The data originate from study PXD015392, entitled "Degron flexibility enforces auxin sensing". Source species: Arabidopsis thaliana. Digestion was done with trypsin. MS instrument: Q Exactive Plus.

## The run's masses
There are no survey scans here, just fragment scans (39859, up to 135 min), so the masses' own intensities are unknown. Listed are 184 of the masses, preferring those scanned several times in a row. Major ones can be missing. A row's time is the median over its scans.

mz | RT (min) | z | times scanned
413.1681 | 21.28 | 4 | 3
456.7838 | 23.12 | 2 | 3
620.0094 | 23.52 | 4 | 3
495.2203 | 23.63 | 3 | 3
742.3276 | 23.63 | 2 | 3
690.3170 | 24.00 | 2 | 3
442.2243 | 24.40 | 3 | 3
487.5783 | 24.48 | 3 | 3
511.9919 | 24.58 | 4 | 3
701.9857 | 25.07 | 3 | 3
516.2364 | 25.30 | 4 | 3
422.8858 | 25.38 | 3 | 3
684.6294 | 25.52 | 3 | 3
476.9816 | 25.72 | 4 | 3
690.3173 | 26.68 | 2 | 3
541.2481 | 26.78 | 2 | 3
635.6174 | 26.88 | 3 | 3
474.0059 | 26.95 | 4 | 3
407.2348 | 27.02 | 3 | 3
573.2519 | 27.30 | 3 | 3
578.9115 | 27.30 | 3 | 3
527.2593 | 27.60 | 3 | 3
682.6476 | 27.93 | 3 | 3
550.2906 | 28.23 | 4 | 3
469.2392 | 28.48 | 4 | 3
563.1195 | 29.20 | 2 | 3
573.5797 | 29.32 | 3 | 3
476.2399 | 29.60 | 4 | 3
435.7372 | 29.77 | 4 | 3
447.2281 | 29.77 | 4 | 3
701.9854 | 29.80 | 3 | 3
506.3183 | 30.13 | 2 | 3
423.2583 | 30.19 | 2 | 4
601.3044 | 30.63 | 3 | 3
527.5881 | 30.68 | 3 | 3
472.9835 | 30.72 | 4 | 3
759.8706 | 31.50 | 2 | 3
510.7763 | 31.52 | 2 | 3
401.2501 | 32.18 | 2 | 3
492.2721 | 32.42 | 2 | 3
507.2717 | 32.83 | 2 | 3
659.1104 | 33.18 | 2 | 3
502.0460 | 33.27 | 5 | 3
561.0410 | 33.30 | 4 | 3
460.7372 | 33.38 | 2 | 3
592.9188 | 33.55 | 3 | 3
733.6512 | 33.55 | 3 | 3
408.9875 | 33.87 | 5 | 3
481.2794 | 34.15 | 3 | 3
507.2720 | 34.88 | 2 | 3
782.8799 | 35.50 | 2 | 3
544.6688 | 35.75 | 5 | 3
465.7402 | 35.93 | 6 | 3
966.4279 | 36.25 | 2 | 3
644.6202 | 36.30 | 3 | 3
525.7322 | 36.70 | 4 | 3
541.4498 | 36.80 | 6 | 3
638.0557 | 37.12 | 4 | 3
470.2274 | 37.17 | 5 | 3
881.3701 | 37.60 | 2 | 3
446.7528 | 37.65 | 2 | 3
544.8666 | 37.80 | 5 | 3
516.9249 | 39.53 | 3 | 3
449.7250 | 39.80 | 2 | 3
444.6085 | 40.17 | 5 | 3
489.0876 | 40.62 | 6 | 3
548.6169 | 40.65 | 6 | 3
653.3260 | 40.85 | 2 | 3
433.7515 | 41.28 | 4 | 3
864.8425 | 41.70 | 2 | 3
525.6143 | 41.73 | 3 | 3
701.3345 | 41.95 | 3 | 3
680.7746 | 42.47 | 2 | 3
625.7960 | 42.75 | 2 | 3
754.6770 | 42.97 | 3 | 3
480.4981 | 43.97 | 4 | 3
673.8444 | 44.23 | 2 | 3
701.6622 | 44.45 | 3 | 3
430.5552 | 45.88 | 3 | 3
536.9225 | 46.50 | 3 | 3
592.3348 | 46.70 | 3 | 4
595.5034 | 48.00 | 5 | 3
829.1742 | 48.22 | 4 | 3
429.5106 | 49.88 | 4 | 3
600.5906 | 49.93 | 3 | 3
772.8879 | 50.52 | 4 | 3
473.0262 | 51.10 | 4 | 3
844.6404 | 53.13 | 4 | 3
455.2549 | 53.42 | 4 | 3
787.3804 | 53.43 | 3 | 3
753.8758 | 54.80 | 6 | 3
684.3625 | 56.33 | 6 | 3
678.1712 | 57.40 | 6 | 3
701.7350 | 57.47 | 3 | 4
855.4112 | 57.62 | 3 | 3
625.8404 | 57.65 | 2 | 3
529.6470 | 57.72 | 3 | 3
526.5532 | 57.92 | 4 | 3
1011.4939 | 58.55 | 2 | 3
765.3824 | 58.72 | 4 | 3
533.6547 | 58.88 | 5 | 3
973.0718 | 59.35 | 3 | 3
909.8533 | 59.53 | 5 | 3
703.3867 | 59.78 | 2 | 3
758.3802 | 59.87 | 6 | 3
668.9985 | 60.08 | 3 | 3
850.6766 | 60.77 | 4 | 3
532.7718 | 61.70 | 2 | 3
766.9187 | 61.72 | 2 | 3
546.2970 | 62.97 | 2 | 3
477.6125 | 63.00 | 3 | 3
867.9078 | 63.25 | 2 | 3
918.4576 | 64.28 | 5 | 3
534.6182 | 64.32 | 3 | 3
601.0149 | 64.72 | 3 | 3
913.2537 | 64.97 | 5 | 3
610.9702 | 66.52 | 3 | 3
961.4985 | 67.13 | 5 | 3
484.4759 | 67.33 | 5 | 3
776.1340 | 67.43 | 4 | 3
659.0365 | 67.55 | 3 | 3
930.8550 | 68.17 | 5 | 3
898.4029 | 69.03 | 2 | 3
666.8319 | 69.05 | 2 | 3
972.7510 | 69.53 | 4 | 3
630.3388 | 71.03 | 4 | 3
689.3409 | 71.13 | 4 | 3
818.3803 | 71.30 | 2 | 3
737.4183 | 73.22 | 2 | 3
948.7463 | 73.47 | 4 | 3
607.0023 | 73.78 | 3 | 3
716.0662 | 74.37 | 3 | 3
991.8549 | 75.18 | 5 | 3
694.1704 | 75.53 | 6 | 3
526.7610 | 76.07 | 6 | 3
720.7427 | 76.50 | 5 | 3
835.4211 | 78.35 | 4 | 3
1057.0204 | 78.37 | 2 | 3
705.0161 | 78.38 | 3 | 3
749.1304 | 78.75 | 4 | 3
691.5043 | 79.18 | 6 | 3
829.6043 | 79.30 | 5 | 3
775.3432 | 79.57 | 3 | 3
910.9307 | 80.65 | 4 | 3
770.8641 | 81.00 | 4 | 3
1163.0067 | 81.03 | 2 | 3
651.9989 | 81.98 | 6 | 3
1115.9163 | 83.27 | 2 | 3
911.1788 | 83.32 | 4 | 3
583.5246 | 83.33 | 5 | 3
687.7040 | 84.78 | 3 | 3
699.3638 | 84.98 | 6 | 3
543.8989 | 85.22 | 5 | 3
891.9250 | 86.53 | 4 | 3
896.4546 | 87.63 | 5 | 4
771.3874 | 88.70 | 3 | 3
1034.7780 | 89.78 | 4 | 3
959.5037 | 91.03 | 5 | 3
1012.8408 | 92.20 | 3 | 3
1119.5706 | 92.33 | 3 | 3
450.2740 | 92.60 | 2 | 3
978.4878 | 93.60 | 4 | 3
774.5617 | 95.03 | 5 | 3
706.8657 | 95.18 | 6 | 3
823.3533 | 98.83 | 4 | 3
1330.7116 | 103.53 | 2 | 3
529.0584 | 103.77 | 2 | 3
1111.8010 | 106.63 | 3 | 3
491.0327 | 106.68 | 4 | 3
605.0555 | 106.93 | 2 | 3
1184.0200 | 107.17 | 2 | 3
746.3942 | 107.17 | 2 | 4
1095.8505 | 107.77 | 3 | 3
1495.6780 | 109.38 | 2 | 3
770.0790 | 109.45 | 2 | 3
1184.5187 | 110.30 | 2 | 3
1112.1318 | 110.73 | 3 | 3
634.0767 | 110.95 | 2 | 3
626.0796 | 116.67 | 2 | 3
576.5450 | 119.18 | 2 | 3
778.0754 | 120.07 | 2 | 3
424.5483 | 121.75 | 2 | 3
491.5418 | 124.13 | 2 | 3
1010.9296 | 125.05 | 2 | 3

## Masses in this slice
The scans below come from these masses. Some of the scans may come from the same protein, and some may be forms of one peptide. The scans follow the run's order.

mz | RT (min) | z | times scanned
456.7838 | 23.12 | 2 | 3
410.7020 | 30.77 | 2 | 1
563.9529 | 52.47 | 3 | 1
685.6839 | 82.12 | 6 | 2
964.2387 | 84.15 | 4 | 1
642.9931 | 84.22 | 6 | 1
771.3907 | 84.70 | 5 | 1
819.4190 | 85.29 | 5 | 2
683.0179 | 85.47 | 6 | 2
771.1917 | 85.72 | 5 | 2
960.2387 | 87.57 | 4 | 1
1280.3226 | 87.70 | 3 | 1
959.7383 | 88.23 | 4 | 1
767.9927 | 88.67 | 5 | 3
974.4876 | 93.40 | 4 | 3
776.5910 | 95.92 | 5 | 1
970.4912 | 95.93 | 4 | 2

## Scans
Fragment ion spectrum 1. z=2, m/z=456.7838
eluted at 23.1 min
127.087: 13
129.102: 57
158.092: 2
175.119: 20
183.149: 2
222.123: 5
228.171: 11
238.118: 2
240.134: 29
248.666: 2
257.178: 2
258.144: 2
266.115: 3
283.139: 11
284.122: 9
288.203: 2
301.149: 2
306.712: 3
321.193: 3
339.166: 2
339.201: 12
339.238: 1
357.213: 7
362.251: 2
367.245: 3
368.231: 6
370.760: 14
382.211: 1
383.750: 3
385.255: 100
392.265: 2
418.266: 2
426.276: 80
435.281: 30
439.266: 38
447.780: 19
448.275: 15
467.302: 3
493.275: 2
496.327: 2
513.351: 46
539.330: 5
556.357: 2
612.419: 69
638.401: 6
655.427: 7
Peak assignments: 175.119 y1 | 288.203 y2 | 385.255 y3 | 513.351 y4 | 257.178 y4++ | 612.419 y5 | 306.712 y5++ | 370.760 y6++ | 301.149 b2 | 158.092 y1-NH3 | 367.245 y3-H2O | 368.231 y3-NH3 | 496.327 y4-NH3 | 248.666 y4-NH3++ | 362.251 y6-NH3++ | 283.139 b2-H2O | 284.122 b2-NH3 | 382.211 b3-H2O | 447.780 precursor-H2O++ | 448.275 precursor-NH3++ | 228.171 internal KV | 339.238 internal KPL
Best match: (+43.01)-EKVKPLR (tentative, 60%); or EK(+43.01)VKPLR (speculative, 30%)
Same sequence; the site is what is uncertain.
Protein: Auxin-responsive protein IAA12 (IAA12, Q38830)

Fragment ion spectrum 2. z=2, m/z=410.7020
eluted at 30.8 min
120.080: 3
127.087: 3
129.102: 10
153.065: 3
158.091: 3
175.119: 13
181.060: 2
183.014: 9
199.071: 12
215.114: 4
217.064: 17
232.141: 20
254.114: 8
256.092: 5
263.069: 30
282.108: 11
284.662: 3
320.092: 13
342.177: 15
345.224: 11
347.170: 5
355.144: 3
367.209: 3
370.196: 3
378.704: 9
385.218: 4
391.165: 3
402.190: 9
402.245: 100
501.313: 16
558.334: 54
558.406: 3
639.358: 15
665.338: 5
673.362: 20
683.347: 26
Peak assignments: 175.119 y1 | 232.141 y2 | 345.224 y3 | 402.245 y4 | 501.313 y5 | 558.334 y6 | 673.362 y7 | 263.069 b2 | 320.092 b3 | 158.091 y1-NH3 | 215.114 y2-NH3 | 385.218 y4-NH3 | 199.071 b2-CH4SO | 256.092 b3-CH4SO | 378.704 precursor-CH4SO++ | 402.190 precursor-NH3++
Best match: M(+15.99)DGVGIGR (firm, 99%)
Protein: Auxin-responsive protein IAA12 (IAA12, Q38830)

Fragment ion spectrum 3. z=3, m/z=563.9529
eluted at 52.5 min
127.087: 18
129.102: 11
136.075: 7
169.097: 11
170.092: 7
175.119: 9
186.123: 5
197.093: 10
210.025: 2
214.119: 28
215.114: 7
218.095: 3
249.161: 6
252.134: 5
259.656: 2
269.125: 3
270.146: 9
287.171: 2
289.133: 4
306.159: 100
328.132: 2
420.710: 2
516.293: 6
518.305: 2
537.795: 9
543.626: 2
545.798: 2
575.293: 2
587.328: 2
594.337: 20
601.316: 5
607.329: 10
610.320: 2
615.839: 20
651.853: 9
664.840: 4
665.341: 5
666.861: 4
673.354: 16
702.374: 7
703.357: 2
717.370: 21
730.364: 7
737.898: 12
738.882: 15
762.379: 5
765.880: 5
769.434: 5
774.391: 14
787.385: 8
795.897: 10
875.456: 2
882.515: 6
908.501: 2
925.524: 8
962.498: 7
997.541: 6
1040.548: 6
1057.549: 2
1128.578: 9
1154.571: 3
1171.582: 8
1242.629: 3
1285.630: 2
Peak assignments: 175.119 y1 | 306.159 y2 | 537.795 y9++ | 587.328 y10++ | 615.839 y11++ | 673.354 y12++ | 795.897 y14++ | 214.119 b2 | 289.133 y2-NH3 | 1057.549 y9-NH3 | 607.329 y11-NH3++ | 664.840 y12-NH3++ | 730.364 y13-NH3++ | 787.385 y14-NH3++ | 197.093 b2-NH3 | 328.132 b3-NH3 | 186.123 a2 | 665.341 y12-NH3++ M+1
Best match: VNMDGVGIGRK(+43.01)VDMR (fair, 75%)
Protein: Auxin-responsive protein IAA12 (IAA12, Q38830), if the peptide is right

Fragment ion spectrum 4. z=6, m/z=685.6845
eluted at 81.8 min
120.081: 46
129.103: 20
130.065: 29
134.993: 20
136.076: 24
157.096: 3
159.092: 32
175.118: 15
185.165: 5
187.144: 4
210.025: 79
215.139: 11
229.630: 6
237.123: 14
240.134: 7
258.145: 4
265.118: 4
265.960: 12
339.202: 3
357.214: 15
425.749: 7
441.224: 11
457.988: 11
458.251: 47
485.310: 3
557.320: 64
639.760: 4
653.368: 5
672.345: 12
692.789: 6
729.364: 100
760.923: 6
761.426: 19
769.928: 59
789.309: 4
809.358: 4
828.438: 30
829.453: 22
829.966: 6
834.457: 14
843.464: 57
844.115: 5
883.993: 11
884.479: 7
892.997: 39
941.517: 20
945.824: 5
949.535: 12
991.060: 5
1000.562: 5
Peak assignments: 175.118 y1 | 458.251 y3 | 229.630 y3++ | 557.320 y4 | 672.345 y5 | 729.364 y6 | 828.438 y7 | 941.517 y8 | 258.145 b2 | 357.214 b3 | 485.310 b4 | 769.928 b14++ | 843.464 b15++ | 892.997 b16++ | 949.535 b17++ | 945.824 b25+++ | 441.224 y3-NH3 | 240.134 b2-H2O | 339.202 b3-H2O | 760.923 b14-H2O++ | 761.426 b14-NH3++ | 834.457 b15-H2O++ | 883.993 b16-H2O++ | 884.479 b16-NH3++ | 991.060 b18-H2O++ | 129.103 internal VG-CO | 157.096 internal VG | 187.144 internal LT-CO | 215.139 internal LT | 237.123 internal TY-CO | 265.118 internal TY | 120.081 imm(F) | 136.076 imm(Y) | 159.092 imm(W)
Best match: EKVKPLRLLDGSSDFVLTYEDKEGDWM(+15.99)LVGDVPWR (good, 90%)
Protein: Auxin-responsive protein IAA12 (IAA12, Q38830)

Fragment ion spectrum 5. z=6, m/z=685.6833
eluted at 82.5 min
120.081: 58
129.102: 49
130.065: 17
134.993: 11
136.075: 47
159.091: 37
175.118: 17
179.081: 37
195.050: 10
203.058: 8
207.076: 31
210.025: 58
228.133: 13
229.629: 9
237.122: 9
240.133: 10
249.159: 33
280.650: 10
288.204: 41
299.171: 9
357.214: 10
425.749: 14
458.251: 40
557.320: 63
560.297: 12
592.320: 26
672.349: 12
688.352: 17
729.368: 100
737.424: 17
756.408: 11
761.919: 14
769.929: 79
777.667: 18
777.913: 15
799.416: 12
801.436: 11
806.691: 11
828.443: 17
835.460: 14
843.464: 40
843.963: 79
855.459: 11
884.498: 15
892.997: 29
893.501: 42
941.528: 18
The same precursor as scan 4. Shared peaks include that scan's y1, y3, y3++, y4, y5, y6, y7 and y8.
Peak assignments: 175.118 y1 | 458.251 y3 | 229.629 y3++ | 557.320 y4 | 672.349 y5 | 729.368 y6 | 828.443 y7 | 941.528 y8 | 357.214 b3 | 769.929 b14++ | 843.464 b15++ | 892.997 b16++ | 240.133 b2-H2O | 884.498 b16-NH3++ | 120.081 imm(F) | 136.075 imm(Y) | 159.091 imm(W) | 843.963 b15++ M+1 | 893.501 b16++ M+1
Best match: EKVKPLRLLDGSSDFVLTYEDKEGDWM(+15.99)LVGDVPWR (good, 90%)
Protein: Auxin-responsive protein IAA12 (IAA12, Q38830)

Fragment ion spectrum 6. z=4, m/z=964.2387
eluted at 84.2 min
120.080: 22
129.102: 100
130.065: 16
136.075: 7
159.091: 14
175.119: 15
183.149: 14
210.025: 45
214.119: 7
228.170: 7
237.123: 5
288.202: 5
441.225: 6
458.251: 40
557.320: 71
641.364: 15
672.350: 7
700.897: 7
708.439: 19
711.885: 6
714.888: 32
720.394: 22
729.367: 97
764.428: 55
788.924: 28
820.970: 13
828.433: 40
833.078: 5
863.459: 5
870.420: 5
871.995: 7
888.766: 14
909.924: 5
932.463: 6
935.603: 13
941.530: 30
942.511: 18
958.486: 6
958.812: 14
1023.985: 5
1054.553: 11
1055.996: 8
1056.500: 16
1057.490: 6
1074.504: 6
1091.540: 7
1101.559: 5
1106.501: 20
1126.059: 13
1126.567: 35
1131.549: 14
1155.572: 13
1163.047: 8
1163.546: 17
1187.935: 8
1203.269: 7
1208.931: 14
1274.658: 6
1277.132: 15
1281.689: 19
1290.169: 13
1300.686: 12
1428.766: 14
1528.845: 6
Peak assignments: 175.119 y1 | 458.251 y3 | 557.320 y4 | 672.350 y5 | 729.367 y6 | 828.433 y7 | 941.530 y8 | 1274.658 y10 | 909.924 y15++ | 1055.996 y17++ | 1106.501 y18++ | 1163.047 y19++ | 1208.931 y31+++ | 228.170 b2 | 935.603 b8 | 641.364 b12++ | 1428.766 b13 | 714.888 b13++ | 764.428 b14++ | 820.970 b15++ | 441.225 y3-NH3 | 1023.985 y17-CH4SO++ | 1074.504 y18-CH4SO++ | 1277.132 y21-H2O++ | 708.439 internal PLRLLD | 120.080 imm(F) | 136.075 imm(Y) | 159.091 imm(W) | 1056.500 y17++ M+1 | 1163.546 y19++ M+1
Best match: VKPLRLLDGSSDFVLTYEDKEGDWM(+15.99)LVGDVPWR with an M+2 precursor (firm, 98%)
Protein: Auxin-responsive protein IAA12 (IAA12, Q38830)

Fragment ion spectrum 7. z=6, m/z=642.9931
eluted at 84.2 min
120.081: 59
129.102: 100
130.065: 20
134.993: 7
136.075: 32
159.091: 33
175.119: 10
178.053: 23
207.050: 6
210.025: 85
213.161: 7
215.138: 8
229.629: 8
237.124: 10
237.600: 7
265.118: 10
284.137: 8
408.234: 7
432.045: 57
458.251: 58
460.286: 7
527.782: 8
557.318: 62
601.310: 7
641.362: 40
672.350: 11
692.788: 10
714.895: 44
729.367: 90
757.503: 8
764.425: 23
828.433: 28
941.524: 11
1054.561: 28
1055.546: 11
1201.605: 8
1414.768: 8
Peak assignments: 175.119 y1 | 458.251 y3 | 229.629 y3++ | 557.318 y4 | 672.350 y5 | 729.367 y6 | 828.433 y7 | 941.524 y8 | 641.362 b12++ | 714.895 b13++ | 764.425 b14++ | 213.161 internal VL | 215.138 internal LT | 237.124 internal TY-CO | 265.118 internal TY | 284.137 internal PW | 120.081 imm(F) | 136.075 imm(Y) | 159.091 imm(W)
Best match: VKPLRLLDGSSDFVLTYEDKEGDWM(+15.99)LVGDVPWR with an M+1 precursor (good, 90%)
Protein: Auxin-responsive protein IAA12 (IAA12, Q38830)

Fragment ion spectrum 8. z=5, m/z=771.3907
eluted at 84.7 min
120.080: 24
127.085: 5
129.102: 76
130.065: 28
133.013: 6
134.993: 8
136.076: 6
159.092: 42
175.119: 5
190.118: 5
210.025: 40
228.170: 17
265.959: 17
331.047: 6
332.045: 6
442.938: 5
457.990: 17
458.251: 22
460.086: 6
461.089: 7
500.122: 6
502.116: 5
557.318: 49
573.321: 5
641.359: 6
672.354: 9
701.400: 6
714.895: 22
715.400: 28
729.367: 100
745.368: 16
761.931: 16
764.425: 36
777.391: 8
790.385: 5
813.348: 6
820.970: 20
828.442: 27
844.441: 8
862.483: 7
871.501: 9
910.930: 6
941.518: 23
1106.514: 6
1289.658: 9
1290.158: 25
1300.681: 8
Peak assignments: 175.119 y1 | 458.251 y3 | 557.318 y4 | 672.354 y5 | 729.367 y6 | 828.442 y7 | 941.518 y8 | 1106.514 y18++ | 228.170 b2 | 641.359 b12++ | 714.895 b13++ | 764.425 b14++ | 820.970 b15++ | 871.501 b16++ | 1289.658 b23++ | 862.483 b16-H2O++ | 120.080 imm(F) | 136.076 imm(Y) | 159.092 imm(W) | 715.400 b13++ M+1 | 1290.158 b23++ M+1
Best match: VKPLRLLDGSSDFVLTYEDKEGDWM(+15.99)LVGDVPWR with an M+1 precursor (good, 90%)
Protein: Auxin-responsive protein IAA12 (IAA12, Q38830)

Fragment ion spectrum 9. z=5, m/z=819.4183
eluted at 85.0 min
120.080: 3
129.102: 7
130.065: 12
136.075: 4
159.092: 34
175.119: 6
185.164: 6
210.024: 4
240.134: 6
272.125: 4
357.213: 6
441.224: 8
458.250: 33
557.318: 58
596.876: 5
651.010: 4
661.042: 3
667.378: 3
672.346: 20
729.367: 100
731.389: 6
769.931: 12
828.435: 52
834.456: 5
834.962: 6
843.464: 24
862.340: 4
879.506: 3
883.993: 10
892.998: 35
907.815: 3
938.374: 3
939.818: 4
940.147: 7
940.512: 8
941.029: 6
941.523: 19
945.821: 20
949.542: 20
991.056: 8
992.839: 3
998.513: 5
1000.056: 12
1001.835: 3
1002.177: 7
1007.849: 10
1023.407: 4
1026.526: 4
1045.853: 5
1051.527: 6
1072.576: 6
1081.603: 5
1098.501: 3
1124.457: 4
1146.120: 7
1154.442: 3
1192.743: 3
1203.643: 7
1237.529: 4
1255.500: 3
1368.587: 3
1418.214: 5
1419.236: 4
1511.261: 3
Against scan 5, this peptide measures about 16.00 Da lighter. Recurring here: that scan's b16++, y1, y3, y4, y5, y6, y7 and y8.
Peak assignments: 175.119 y1 | 458.250 y3 | 557.318 y4 | 672.346 y5 | 729.367 y6 | 828.435 y7 | 941.523 y8 | 1098.501 y18++ | 357.213 b3 | 1192.743 b10 | 596.876 b10++ | 769.931 b14++ | 843.464 b15++ | 892.998 b16++ | 949.542 b17++ | 1000.056 b18++ | 1081.603 b19++ | 1146.120 b20++ | 1203.643 b21++ | 1418.214 b25++ | 945.821 b25+++ | 1511.261 b26++ | 1007.849 b26+++ | 1051.527 b27+++ | 441.224 y3-NH3 | 240.134 b2-H2O | 834.456 b15-H2O++ | 883.993 b16-H2O++ | 941.029 b17-NH3++ | 991.056 b18-H2O++ | 272.125 internal VGD | 120.080 imm(F) | 136.075 imm(Y) | 159.092 imm(W) | 834.962 b15-H2O++ M+1
Best match: EKVKPLRLLDGSSDFVLTYEDKEGDWMLVGDVPWR (firm, 99%)
Protein: Auxin-responsive protein IAA12 (IAA12, Q38830)

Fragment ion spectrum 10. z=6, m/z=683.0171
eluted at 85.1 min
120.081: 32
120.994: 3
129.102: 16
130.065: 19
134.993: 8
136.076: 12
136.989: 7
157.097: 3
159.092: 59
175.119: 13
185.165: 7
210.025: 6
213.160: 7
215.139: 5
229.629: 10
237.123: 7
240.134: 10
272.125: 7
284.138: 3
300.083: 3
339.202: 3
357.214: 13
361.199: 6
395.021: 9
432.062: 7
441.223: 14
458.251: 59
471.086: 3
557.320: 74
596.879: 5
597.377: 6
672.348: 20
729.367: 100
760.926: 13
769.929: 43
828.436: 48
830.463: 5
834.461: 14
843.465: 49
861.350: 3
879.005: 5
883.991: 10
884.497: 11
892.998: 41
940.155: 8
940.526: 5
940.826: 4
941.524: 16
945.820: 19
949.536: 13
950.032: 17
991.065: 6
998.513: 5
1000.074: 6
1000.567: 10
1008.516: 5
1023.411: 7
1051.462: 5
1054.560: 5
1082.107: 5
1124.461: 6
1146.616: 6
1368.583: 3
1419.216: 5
The same neutral mass as scan 9, in a different charge state and at about the same time. The peaks in common include scan 9's b25+++, y1, y3, y4, y5, y6, y7 and y8.
Peak assignments: 175.119 y1 | 361.199 y2 | 458.251 y3 | 229.629 y3++ | 557.320 y4 | 672.348 y5 | 729.367 y6 | 828.436 y7 | 941.524 y8 | 357.214 b3 | 596.879 b10++ | 769.929 b14++ | 843.465 b15++ | 892.998 b16++ | 949.536 b17++ | 1000.074 b18++ | 945.820 b25+++ | 441.223 y3-NH3 | 1054.560 y9-H2O | 240.134 b2-H2O | 339.202 b3-H2O | 760.926 b14-H2O++ | 834.461 b15-H2O++ | 883.991 b16-H2O++ | 991.065 b18-H2O++ | 129.102 internal VG-CO | 157.097 internal VG | 185.165 internal VL-CO | 213.160 internal VL | 215.139 internal LT | 272.125 internal VGD | 284.138 internal PW | 120.081 imm(F) | 136.076 imm(Y) | 159.092 imm(W) | 597.377 b10++ M+1 | 884.497 b16-H2O++ M+1 | 950.032 b17++ M+1 | 1000.567 b18++ M+1
Best match: EKVKPLRLLDGSSDFVLTYEDKEGDWMLVGDVPWR (good, 90%)
Protein: Auxin-responsive protein IAA12 (IAA12, Q38830)

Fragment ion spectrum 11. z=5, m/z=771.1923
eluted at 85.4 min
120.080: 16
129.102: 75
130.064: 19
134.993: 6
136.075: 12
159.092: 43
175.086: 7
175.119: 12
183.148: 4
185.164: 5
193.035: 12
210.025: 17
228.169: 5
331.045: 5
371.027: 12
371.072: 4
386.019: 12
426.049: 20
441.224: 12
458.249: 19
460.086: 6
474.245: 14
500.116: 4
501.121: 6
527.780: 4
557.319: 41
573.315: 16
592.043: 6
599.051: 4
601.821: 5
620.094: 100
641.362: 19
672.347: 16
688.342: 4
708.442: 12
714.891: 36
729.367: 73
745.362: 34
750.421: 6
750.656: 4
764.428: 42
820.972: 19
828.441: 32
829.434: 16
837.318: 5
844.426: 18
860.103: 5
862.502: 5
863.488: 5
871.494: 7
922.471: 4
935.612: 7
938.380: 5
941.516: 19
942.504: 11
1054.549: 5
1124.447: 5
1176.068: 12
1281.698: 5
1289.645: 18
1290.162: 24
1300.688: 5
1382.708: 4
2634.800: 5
Compared with scan 5, the neutral mass is about 257.13 Da lighter. The peaks in common include scan 5's y1, y3, y4, y5, y6, y7 and y8. Moved by the same mass, divided by the ion's charge: scan 5's b14++ to 641.362 (b12++ here), b15++ to 714.891 (b13++ here), b16++ to 764.428 (b14++ here).
Peak assignments: 175.119 y1 | 458.249 y3 | 557.319 y4 | 672.347 y5 | 729.367 y6 | 828.441 y7 | 941.516 y8 | 228.169 b2 | 935.612 b8 | 1281.698 b12 | 641.362 b12++ | 714.891 b13++ | 764.428 b14++ | 820.972 b15++ | 871.494 b16++ | 1289.645 b23++ | 860.103 b23+++ | 1382.708 b24++ | 441.224 y3-NH3 | 862.502 b16-H2O++ | 708.442 internal PLRLLD | 120.080 imm(F) | 136.075 imm(Y) | 159.092 imm(W)
Best match: VKPLRLLDGSSDFVLTYEDKEGDWM(+15.99)LVGDVPWR (firm, 98%)
Protein: Auxin-responsive protein IAA12 (IAA12, Q38830)

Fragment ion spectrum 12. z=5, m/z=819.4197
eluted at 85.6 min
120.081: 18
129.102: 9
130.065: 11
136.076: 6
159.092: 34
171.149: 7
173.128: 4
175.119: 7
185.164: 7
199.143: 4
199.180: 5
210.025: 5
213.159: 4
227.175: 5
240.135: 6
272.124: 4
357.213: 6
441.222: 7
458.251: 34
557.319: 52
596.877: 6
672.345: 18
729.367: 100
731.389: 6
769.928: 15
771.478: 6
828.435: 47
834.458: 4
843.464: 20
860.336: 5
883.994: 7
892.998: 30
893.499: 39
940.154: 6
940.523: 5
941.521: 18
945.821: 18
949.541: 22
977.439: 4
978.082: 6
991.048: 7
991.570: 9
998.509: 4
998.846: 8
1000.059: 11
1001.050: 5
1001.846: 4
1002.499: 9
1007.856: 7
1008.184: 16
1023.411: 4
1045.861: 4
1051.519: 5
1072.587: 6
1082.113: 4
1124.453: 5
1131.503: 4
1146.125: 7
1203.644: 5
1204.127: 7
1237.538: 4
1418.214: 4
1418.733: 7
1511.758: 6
Same neutral mass as scan 10, at another charge. Shared peaks include that scan's b25+++, y1, y3, y4, y5, y6, y7 and y8.
Peak assignments: 175.119 y1 | 458.251 y3 | 557.319 y4 | 672.345 y5 | 729.367 y6 | 828.435 y7 | 941.521 y8 | 357.213 b3 | 596.877 b10++ | 769.928 b14++ | 843.464 b15++ | 892.998 b16++ | 949.541 b17++ | 1000.059 b18++ | 1146.125 b20++ | 1203.644 b21++ | 1418.214 b25++ | 945.821 b25+++ | 1007.856 b26+++ | 1051.519 b27+++ | 441.222 y3-NH3 | 240.135 b2-H2O | 834.458 b15-H2O++ | 883.994 b16-H2O++ | 940.523 b17-H2O++ | 991.048 b18-H2O++ | 1072.587 b19-H2O++ | 185.164 internal VL-CO | 199.180 internal LL-CO | 213.159 internal VL | 227.175 internal LL | 272.124 internal VGD | 120.081 imm(F) | 136.076 imm(Y) | 159.092 imm(W) | 893.499 b16++ M+1 | 1008.184 b26+++ M+1
Best match: EKVKPLRLLDGSSDFVLTYEDKEGDWMLVGDVPWR (firm, 99%)
Protein: Auxin-responsive protein IAA12 (IAA12, Q38830)

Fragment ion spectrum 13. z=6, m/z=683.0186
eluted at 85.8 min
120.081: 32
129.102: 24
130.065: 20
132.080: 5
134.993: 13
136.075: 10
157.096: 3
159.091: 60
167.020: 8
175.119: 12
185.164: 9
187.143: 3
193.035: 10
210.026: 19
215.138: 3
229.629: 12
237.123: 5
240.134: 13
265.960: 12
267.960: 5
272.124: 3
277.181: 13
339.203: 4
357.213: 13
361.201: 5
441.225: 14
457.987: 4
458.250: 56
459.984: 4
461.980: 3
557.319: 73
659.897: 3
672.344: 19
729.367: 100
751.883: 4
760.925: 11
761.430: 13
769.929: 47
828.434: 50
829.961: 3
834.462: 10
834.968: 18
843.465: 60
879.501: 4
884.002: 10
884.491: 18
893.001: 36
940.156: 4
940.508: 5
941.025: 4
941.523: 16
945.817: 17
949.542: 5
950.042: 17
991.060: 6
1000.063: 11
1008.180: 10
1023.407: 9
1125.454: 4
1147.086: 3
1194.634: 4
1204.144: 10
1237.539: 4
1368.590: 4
The same neutral mass as scan 12, at another charge and at about the same time. The peaks in common include that scan's b25+++, y1, y3, y4, y5, y6, y7 and y8.
Peak assignments: 175.119 y1 | 361.201 y2 | 458.250 y3 | 229.629 y3++ | 557.319 y4 | 672.344 y5 | 729.367 y6 | 828.434 y7 | 941.523 y8 | 357.213 b3 | 769.929 b14++ | 843.465 b15++ | 893.001 b16++ | 949.542 b17++ | 1000.063 b18++ | 945.817 b25+++ | 441.225 y3-NH3 | 240.134 b2-H2O | 339.203 b3-H2O | 659.897 b12-H2O++ | 760.925 b14-H2O++ | 834.462 b15-H2O++ | 884.491 b16-NH3++ | 941.025 b17-NH3++ | 991.060 b18-H2O++ | 1194.634 b21-H2O++ | 129.102 internal VG-CO | 157.096 internal VG | 187.143 internal LT-CO | 215.138 internal LT | 272.124 internal VGD | 120.081 imm(F) | 136.075 imm(Y) | 159.091 imm(W) | 761.430 b14-H2O++ M+1 | 834.968 b15-H2O++ M+1
Best match: EKVKPLRLLDGSSDFVLTYEDKEGDWMLVGDVPWR (good, 90%)
Protein: Auxin-responsive protein IAA12 (IAA12, Q38830)

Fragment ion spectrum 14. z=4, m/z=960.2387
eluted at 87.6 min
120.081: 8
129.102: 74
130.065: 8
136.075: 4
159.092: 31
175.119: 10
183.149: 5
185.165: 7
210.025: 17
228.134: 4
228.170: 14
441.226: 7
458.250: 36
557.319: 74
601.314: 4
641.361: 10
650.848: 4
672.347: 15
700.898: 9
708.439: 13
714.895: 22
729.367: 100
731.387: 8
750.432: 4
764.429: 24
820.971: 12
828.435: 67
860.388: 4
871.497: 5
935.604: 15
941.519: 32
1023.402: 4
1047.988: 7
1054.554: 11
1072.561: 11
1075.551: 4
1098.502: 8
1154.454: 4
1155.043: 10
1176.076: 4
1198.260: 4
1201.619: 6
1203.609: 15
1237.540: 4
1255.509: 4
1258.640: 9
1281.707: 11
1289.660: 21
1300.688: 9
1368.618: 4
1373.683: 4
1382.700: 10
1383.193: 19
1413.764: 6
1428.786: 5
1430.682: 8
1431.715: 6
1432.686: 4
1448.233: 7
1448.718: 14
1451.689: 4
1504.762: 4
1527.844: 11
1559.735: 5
Peak assignments: 175.119 y1 | 458.250 y3 | 557.319 y4 | 672.347 y5 | 729.367 y6 | 828.435 y7 | 941.519 y8 | 1072.561 y9 | 1258.640 y10 | 1430.682 y12 | 1559.735 y13 | 1047.988 y17++ | 1098.502 y18++ | 1155.043 y19++ | 228.170 b2 | 935.604 b8 | 1281.707 b12 | 641.361 b12++ | 1428.786 b13 | 714.895 b13++ | 1527.844 b14 | 764.429 b14++ | 820.971 b15++ | 871.497 b16++ | 1289.660 b23++ | 1382.700 b24++ | 1504.762 b26++ | 441.226 y3-NH3 | 1054.554 y9-H2O | 708.439 internal PLRLLD | 120.081 imm(F) | 136.075 imm(Y) | 159.092 imm(W) | 1383.193 b24++ M+1
Best match: VKPLRLLDGSSDFVLTYEDKEGDWMLVGDVPWR with an M+2 precursor (firm, 99%)
Protein: Auxin-responsive protein IAA12 (IAA12, Q38830)

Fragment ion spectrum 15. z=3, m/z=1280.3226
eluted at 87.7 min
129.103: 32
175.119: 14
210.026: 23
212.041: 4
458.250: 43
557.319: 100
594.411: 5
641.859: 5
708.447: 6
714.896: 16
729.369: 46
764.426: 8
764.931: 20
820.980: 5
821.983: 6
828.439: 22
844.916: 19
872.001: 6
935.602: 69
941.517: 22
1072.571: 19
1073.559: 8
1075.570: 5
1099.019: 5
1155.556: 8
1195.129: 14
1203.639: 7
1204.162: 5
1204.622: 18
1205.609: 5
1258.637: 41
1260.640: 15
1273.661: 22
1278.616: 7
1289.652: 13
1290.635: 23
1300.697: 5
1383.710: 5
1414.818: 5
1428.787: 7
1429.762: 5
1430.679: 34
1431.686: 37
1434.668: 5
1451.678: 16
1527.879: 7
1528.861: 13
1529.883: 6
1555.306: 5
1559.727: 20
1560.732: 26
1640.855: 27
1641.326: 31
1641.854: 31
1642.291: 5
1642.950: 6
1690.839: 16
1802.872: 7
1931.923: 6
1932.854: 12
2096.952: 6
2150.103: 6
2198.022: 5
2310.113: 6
Peak assignments: 175.119 y1 | 458.250 y3 | 557.319 y4 | 729.369 y6 | 828.439 y7 | 941.517 y8 | 1072.571 y9 | 1258.637 y10 | 1430.679 y12 | 1559.727 y13 | 1802.872 y15 | 1931.923 y16 | 594.411 b5 | 935.602 b8 | 1428.787 b13 | 714.896 b13++ | 1527.879 b14 | 764.426 b14++ | 820.980 b15++ | 1203.639 b21++ | 1289.652 b23++ | 1690.839 y29-H2O++ | 1195.129 b21-NH3++ | 1273.661 precursor-NH3+++ | 764.931 b14++ M+1 | 1431.686 y12 M+1 | 1560.732 y13 M+1
Best match: VKPLRLLDGSSDFVLTYEDKEGDWMLVGDVPWR with an M+3 precursor (firm, 99%)
Protein: Auxin-responsive protein IAA12 (IAA12, Q38830)

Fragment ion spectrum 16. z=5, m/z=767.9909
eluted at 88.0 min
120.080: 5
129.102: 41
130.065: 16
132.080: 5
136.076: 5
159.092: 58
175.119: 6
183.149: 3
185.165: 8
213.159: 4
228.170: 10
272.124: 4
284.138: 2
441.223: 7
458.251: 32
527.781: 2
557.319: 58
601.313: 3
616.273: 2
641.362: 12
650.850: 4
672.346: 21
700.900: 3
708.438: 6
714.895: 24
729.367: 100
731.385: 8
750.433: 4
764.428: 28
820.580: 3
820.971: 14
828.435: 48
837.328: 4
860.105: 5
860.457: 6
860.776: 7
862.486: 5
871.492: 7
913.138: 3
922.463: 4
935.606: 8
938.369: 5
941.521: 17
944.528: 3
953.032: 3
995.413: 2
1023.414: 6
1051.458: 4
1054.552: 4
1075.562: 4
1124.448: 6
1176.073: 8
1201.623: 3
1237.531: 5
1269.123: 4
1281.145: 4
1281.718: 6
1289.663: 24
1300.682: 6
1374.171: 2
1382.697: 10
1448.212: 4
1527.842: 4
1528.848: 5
Against scan 11, this peptide measures about 16.01 Da lighter. The peaks in common include that scan's b24++, y1, y3, y4, y5, y6, y7 and y8.
Peak assignments: 175.119 y1 | 458.251 y3 | 557.319 y4 | 672.346 y5 | 729.367 y6 | 828.435 y7 | 941.521 y8 | 228.170 b2 | 820.580 b7 | 935.606 b8 | 1281.718 b12 | 641.362 b12++ | 714.895 b13++ | 1527.842 b14 | 764.428 b14++ | 820.971 b15++ | 871.492 b16++ | 953.032 b17++ | 1289.663 b23++ | 860.105 b23+++ | 1382.697 b24++ | 1448.212 b25++ | 441.223 y3-NH3 | 1054.552 y9-H2O | 527.781 y9-H2O++ | 1269.123 y21-H2O++ | 862.486 b16-H2O++ | 1281.145 b23-NH3++ | 1374.171 b24-NH3++ | 185.165 internal VL-CO | 213.159 internal VL | 272.124 internal VGD | 284.138 internal PW | 708.438 internal PLRLLD | 120.080 imm(F) | 136.076 imm(Y) | 159.092 imm(W) | 1528.848 b14 M+1
Best match: VKPLRLLDGSSDFVLTYEDKEGDWMLVGDVPWR (firm, 99%)
Protein: Auxin-responsive protein IAA12 (IAA12, Q38830)

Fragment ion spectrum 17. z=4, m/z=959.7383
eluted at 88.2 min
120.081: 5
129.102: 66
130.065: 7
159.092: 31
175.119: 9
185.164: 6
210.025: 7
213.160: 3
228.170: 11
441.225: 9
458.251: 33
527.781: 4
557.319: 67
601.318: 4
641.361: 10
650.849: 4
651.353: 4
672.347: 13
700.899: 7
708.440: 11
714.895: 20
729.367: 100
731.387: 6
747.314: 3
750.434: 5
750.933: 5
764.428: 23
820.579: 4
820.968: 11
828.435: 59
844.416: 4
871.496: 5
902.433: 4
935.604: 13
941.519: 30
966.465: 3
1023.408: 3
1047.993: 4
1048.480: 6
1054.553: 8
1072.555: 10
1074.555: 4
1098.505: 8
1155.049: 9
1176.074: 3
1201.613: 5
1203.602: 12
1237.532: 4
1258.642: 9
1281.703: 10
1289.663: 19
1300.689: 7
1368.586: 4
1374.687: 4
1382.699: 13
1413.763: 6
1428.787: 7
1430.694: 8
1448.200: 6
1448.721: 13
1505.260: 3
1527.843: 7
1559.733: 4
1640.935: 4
Same neutral mass as scan 16, in a different charge state and at about the same time. Shared peaks include scan 16's b25++, y1, y3, y4, y5, y6, y7 and y8.
Peak assignments: 175.119 y1 | 458.251 y3 | 557.319 y4 | 672.347 y5 | 729.367 y6 | 828.435 y7 | 941.519 y8 | 1072.555 y9 | 1258.642 y10 | 1430.694 y12 | 1559.733 y13 | 844.416 y14++ | 1047.993 y17++ | 1098.505 y18++ | 1155.049 y19++ | 1203.602 y31+++ | 228.170 b2 | 820.579 b7 | 935.604 b8 | 1281.703 b12 | 641.361 b12++ | 1428.787 b13 | 714.895 b13++ | 1527.843 b14 | 764.428 b14++ | 1640.935 b15 | 820.968 b15++ | 871.496 b16++ | 1289.663 b23++ | 1382.699 b24++ | 1448.200 b25++ | 441.225 y3-NH3 | 1054.553 y9-H2O | 527.781 y9-H2O++ | 185.164 internal VL-CO | 213.160 internal VL | 708.440 internal PLRLLD | 120.081 imm(F) | 159.092 imm(W)
Best match: VKPLRLLDGSSDFVLTYEDKEGDWMLVGDVPWR (firm, 99%)
Protein: Auxin-responsive protein IAA12 (IAA12, Q38830)

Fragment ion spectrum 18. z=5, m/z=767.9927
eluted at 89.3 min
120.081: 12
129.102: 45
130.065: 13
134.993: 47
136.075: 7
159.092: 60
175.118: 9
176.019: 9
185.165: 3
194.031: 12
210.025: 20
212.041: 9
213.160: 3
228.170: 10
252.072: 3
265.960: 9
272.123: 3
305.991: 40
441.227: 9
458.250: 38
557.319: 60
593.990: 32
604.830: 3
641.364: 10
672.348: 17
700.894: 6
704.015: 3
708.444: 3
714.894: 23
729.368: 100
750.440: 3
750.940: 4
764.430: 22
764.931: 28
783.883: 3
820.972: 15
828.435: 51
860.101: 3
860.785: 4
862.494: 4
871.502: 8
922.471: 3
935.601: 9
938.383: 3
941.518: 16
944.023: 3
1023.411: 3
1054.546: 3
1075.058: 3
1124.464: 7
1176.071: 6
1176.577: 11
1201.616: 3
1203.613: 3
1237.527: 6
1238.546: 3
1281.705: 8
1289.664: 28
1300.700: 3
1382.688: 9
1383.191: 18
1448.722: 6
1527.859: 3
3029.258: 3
The same neutral mass as scan 17, in a different charge state. Shared peaks include scan 17's b24++, y1, y3, y4, y5, y6, y7 and y8.
Peak assignments: 175.118 y1 | 458.250 y3 | 557.319 y4 | 672.348 y5 | 729.368 y6 | 828.435 y7 | 941.518 y8 | 228.170 b2 | 935.601 b8 | 1281.705 b12 | 641.364 b12++ | 714.894 b13++ | 1527.859 b14 | 764.430 b14++ | 820.972 b15++ | 871.502 b16++ | 1075.058 b19++ | 1289.664 b23++ | 860.101 b23+++ | 1382.688 b24++ | 441.227 y3-NH3 | 1054.546 y9-H2O | 862.494 b16-H2O++ | 944.023 b17-H2O++ | 185.165 internal VL-CO | 213.160 internal VL | 272.123 internal VGD | 708.444 internal PLRLLD | 120.081 imm(F) | 136.075 imm(Y) | 159.092 imm(W) | 764.931 b14++ M+1 | 1383.191 b24++ M+1
Best match: VKPLRLLDGSSDFVLTYEDKEGDWMLVGDVPWR (firm, 99%)
Protein: Auxin-responsive protein IAA12 (IAA12, Q38830)

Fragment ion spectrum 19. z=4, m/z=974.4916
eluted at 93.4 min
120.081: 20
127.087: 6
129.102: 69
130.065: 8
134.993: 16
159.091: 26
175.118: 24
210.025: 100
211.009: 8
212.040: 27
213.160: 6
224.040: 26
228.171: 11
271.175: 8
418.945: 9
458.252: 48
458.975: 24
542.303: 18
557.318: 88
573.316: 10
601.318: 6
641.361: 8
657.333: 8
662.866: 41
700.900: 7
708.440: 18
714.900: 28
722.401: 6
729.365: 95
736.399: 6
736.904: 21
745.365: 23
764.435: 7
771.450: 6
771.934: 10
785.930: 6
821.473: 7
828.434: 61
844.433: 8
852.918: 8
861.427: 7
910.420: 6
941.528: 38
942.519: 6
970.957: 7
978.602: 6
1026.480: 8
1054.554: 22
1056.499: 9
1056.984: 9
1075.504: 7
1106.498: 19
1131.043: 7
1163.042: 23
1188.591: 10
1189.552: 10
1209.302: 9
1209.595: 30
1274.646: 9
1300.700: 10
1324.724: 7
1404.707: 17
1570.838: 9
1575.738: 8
Peak assignments: 175.118 y1 | 458.252 y3 | 557.318 y4 | 729.365 y6 | 828.434 y7 | 941.528 y8 | 1274.646 y10 | 1575.738 y13 | 1106.498 y18++ | 1163.042 y19++ | 271.175 b2 | 978.602 b8 | 1324.724 b12 | 662.866 b12++ | 736.399 b13++ | 1570.838 b14 | 785.930 b14++ | 1131.043 y19-CH4SO++ | 127.087 b2-H2O++ | 213.160 internal VL | 708.440 internal PLRLLD | 120.081 imm(F) | 159.091 imm(W)
Best match: (+43.01)-VKPLRLLDGSSDFVLTYEDKEGDWM(+15.99)LVGDVPWR (speculative, 25%)
Protein: Auxin-responsive protein IAA12 (IAA12, Q38830), if the peptide is right

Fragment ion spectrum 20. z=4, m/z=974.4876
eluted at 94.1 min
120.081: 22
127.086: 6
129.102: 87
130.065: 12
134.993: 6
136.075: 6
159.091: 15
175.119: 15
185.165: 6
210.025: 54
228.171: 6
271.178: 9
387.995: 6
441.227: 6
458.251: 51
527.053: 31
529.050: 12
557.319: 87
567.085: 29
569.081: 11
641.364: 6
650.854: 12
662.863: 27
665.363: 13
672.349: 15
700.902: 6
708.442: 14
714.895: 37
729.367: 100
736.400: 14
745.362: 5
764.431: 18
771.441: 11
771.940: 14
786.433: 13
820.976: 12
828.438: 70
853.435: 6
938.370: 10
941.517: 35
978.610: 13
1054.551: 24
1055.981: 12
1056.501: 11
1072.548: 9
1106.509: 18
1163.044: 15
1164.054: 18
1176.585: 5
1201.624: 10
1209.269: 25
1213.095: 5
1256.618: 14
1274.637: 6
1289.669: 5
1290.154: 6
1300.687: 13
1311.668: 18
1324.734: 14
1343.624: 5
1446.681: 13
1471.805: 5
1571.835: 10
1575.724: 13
Peak assignments: 175.119 y1 | 458.251 y3 | 557.319 y4 | 672.349 y5 | 729.367 y6 | 828.438 y7 | 941.517 y8 | 1274.637 y10 | 1446.681 y12 | 1575.724 y13 | 1055.981 y17++ | 1106.509 y18++ | 1163.044 y19++ | 1343.624 y22++ | 1176.585 y30+++ | 271.178 b2 | 978.610 b8 | 1324.734 b12 | 662.863 b12++ | 1471.805 b13 | 736.400 b13++ | 441.227 y3-NH3 | 1256.618 y10-H2O | 127.086 b2-H2O++ | 708.442 internal PLRLLD | 120.081 imm(F) | 136.075 imm(Y) | 159.091 imm(W)
Best match: (+43.01)-VKPLRLLDGSSDFVLTYEDKEGDWM(+15.99)LVGDVPWR (tentative, 40%); or VK(+43.01)PLRLLDGSSDFVLTYEDKEGDWM(+15.99)LVGDVPWR (speculative, 35%)
Same sequence; the site is what is uncertain.
Protein: Auxin-responsive protein IAA12 (IAA12, Q38830), if the peptide is right

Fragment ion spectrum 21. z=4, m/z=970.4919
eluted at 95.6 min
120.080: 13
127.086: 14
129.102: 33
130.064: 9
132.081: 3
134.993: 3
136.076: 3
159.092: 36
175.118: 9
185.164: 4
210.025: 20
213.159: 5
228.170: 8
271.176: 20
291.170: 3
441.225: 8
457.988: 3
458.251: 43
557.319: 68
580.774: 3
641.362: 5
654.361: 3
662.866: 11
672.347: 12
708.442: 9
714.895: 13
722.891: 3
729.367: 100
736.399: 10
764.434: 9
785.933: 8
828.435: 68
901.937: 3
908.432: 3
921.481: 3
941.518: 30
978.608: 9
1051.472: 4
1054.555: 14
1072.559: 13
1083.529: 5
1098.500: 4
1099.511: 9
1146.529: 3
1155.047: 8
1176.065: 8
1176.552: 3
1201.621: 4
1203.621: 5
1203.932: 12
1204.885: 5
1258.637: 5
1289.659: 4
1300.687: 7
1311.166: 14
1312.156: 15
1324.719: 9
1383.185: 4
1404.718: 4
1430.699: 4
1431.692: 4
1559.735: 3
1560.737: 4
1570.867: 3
Peak assignments: 175.118 y1 | 458.251 y3 | 557.319 y4 | 672.347 y5 | 729.367 y6 | 828.435 y7 | 941.518 y8 | 1072.559 y9 | 1258.637 y10 | 1430.699 y12 | 1559.735 y13 | 901.937 y15++ | 1098.500 y18++ | 1155.047 y19++ | 271.176 b2 | 978.608 b8 | 1324.719 b12 | 662.866 b12++ | 736.399 b13++ | 1570.867 b14 | 785.933 b14++ | 1311.166 b23++ | 441.225 y3-NH3 | 1054.555 y9-H2O | 1146.529 y19-NH3++ | 127.086 b2-H2O++ | 185.164 internal VL-CO | 213.159 internal VL | 708.442 internal PLRLLD | 120.080 imm(F) | 136.076 imm(Y) | 159.092 imm(W) | 1431.692 y12 M+1 | 1560.737 y13 M+1
Best match: (+43.01)-VKPLRLLDGSSDFVLTYEDKEGDWMLVGDVPWR (tentative, 40%); or VK(+43.01)PLRLLDGSSDFVLTYEDKEGDWMLVGDVPWR (speculative, 35%)
Same sequence; the site is what is uncertain.
Protein: Auxin-responsive protein IAA12 (IAA12, Q38830), if the peptide is right

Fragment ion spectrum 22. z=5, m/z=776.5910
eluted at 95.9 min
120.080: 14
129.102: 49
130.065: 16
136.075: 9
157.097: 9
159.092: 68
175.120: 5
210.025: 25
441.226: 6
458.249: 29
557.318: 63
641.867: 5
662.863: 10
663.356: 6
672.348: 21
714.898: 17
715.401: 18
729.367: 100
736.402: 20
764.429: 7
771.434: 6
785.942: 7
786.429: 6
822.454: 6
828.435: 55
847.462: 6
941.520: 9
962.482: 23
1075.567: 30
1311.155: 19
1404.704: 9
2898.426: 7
Peak assignments: none
Best match: no reliable match

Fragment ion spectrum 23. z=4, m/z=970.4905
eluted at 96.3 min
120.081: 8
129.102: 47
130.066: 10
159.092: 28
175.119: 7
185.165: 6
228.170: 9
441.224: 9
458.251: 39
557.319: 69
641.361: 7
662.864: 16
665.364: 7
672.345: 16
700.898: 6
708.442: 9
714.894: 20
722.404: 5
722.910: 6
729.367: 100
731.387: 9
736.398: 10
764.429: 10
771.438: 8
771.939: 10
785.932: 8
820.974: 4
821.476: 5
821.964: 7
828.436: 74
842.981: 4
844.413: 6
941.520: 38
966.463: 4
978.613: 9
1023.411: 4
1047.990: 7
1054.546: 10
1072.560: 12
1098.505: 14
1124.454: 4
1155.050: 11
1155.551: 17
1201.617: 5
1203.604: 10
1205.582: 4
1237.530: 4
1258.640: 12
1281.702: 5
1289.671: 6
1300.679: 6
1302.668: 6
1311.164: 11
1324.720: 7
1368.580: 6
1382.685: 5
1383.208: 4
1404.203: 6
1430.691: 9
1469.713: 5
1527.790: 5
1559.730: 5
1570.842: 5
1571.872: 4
Peak assignments: none
Best match: unidentified

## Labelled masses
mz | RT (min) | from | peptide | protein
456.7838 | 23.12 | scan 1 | (+43.01)-EKVKPLR (site uncertain) | IAA12
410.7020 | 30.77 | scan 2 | M(+15.99)DGVGIGR | IAA12
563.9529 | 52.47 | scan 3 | VNMDGVGIGRK(+43.01)VDMR (uncertain) | IAA12, if the peptide is right
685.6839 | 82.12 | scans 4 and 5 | EKVKPLRLLDGSSDFVLTYEDKEGDWM(+15.99)LVGDVPWR | IAA12
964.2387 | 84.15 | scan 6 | VKPLRLLDGSSDFVLTYEDKEGDWM(+15.99)LVGDVPWR with an M+2 precursor | IAA12
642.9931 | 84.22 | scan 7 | VKPLRLLDGSSDFVLTYEDKEGDWM(+15.99)LVGDVPWR with an M+1 precursor | IAA12
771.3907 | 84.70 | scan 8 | VKPLRLLDGSSDFVLTYEDKEGDWM(+15.99)LVGDVPWR with an M+1 precursor | IAA12
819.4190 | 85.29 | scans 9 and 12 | EKVKPLRLLDGSSDFVLTYEDKEGDWMLVGDVPWR | IAA12
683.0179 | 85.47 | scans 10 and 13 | EKVKPLRLLDGSSDFVLTYEDKEGDWMLVGDVPWR | IAA12
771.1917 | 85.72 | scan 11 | VKPLRLLDGSSDFVLTYEDKEGDWM(+15.99)LVGDVPWR | IAA12
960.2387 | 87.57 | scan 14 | VKPLRLLDGSSDFVLTYEDKEGDWMLVGDVPWR with an M+2 precursor | IAA12
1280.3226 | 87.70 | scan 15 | VKPLRLLDGSSDFVLTYEDKEGDWMLVGDVPWR with an M+3 precursor | IAA12
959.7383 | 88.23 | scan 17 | VKPLRLLDGSSDFVLTYEDKEGDWMLVGDVPWR | IAA12
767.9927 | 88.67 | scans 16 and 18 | VKPLRLLDGSSDFVLTYEDKEGDWMLVGDVPWR | IAA12
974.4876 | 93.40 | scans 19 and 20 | (+43.01)-VKPLRLLDGSSDFVLTYEDKEGDWM(+15.99)LVGDVPWR (only a guess) | IAA12, if the peptide is right
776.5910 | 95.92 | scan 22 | unknown | -
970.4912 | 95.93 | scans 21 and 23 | (+43.01)-VKPLRLLDGSSDFVLTYEDKEGDWMLVGDVPWR (only a guess) | IAA12, if the peptide is right

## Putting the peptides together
- Scans 1, 2, 4, 5, 6, 7, 8, 9, 10, 11, 12, 13, 14, 15, 16, 17 and 18: 4 peptides of Auxin-responsive protein IAA12 (IAA12, Q38830). These scans cover residues 131-138 and 169-203 of its 239 residues. Scans 3, 19, 20 and 21 may belong here too.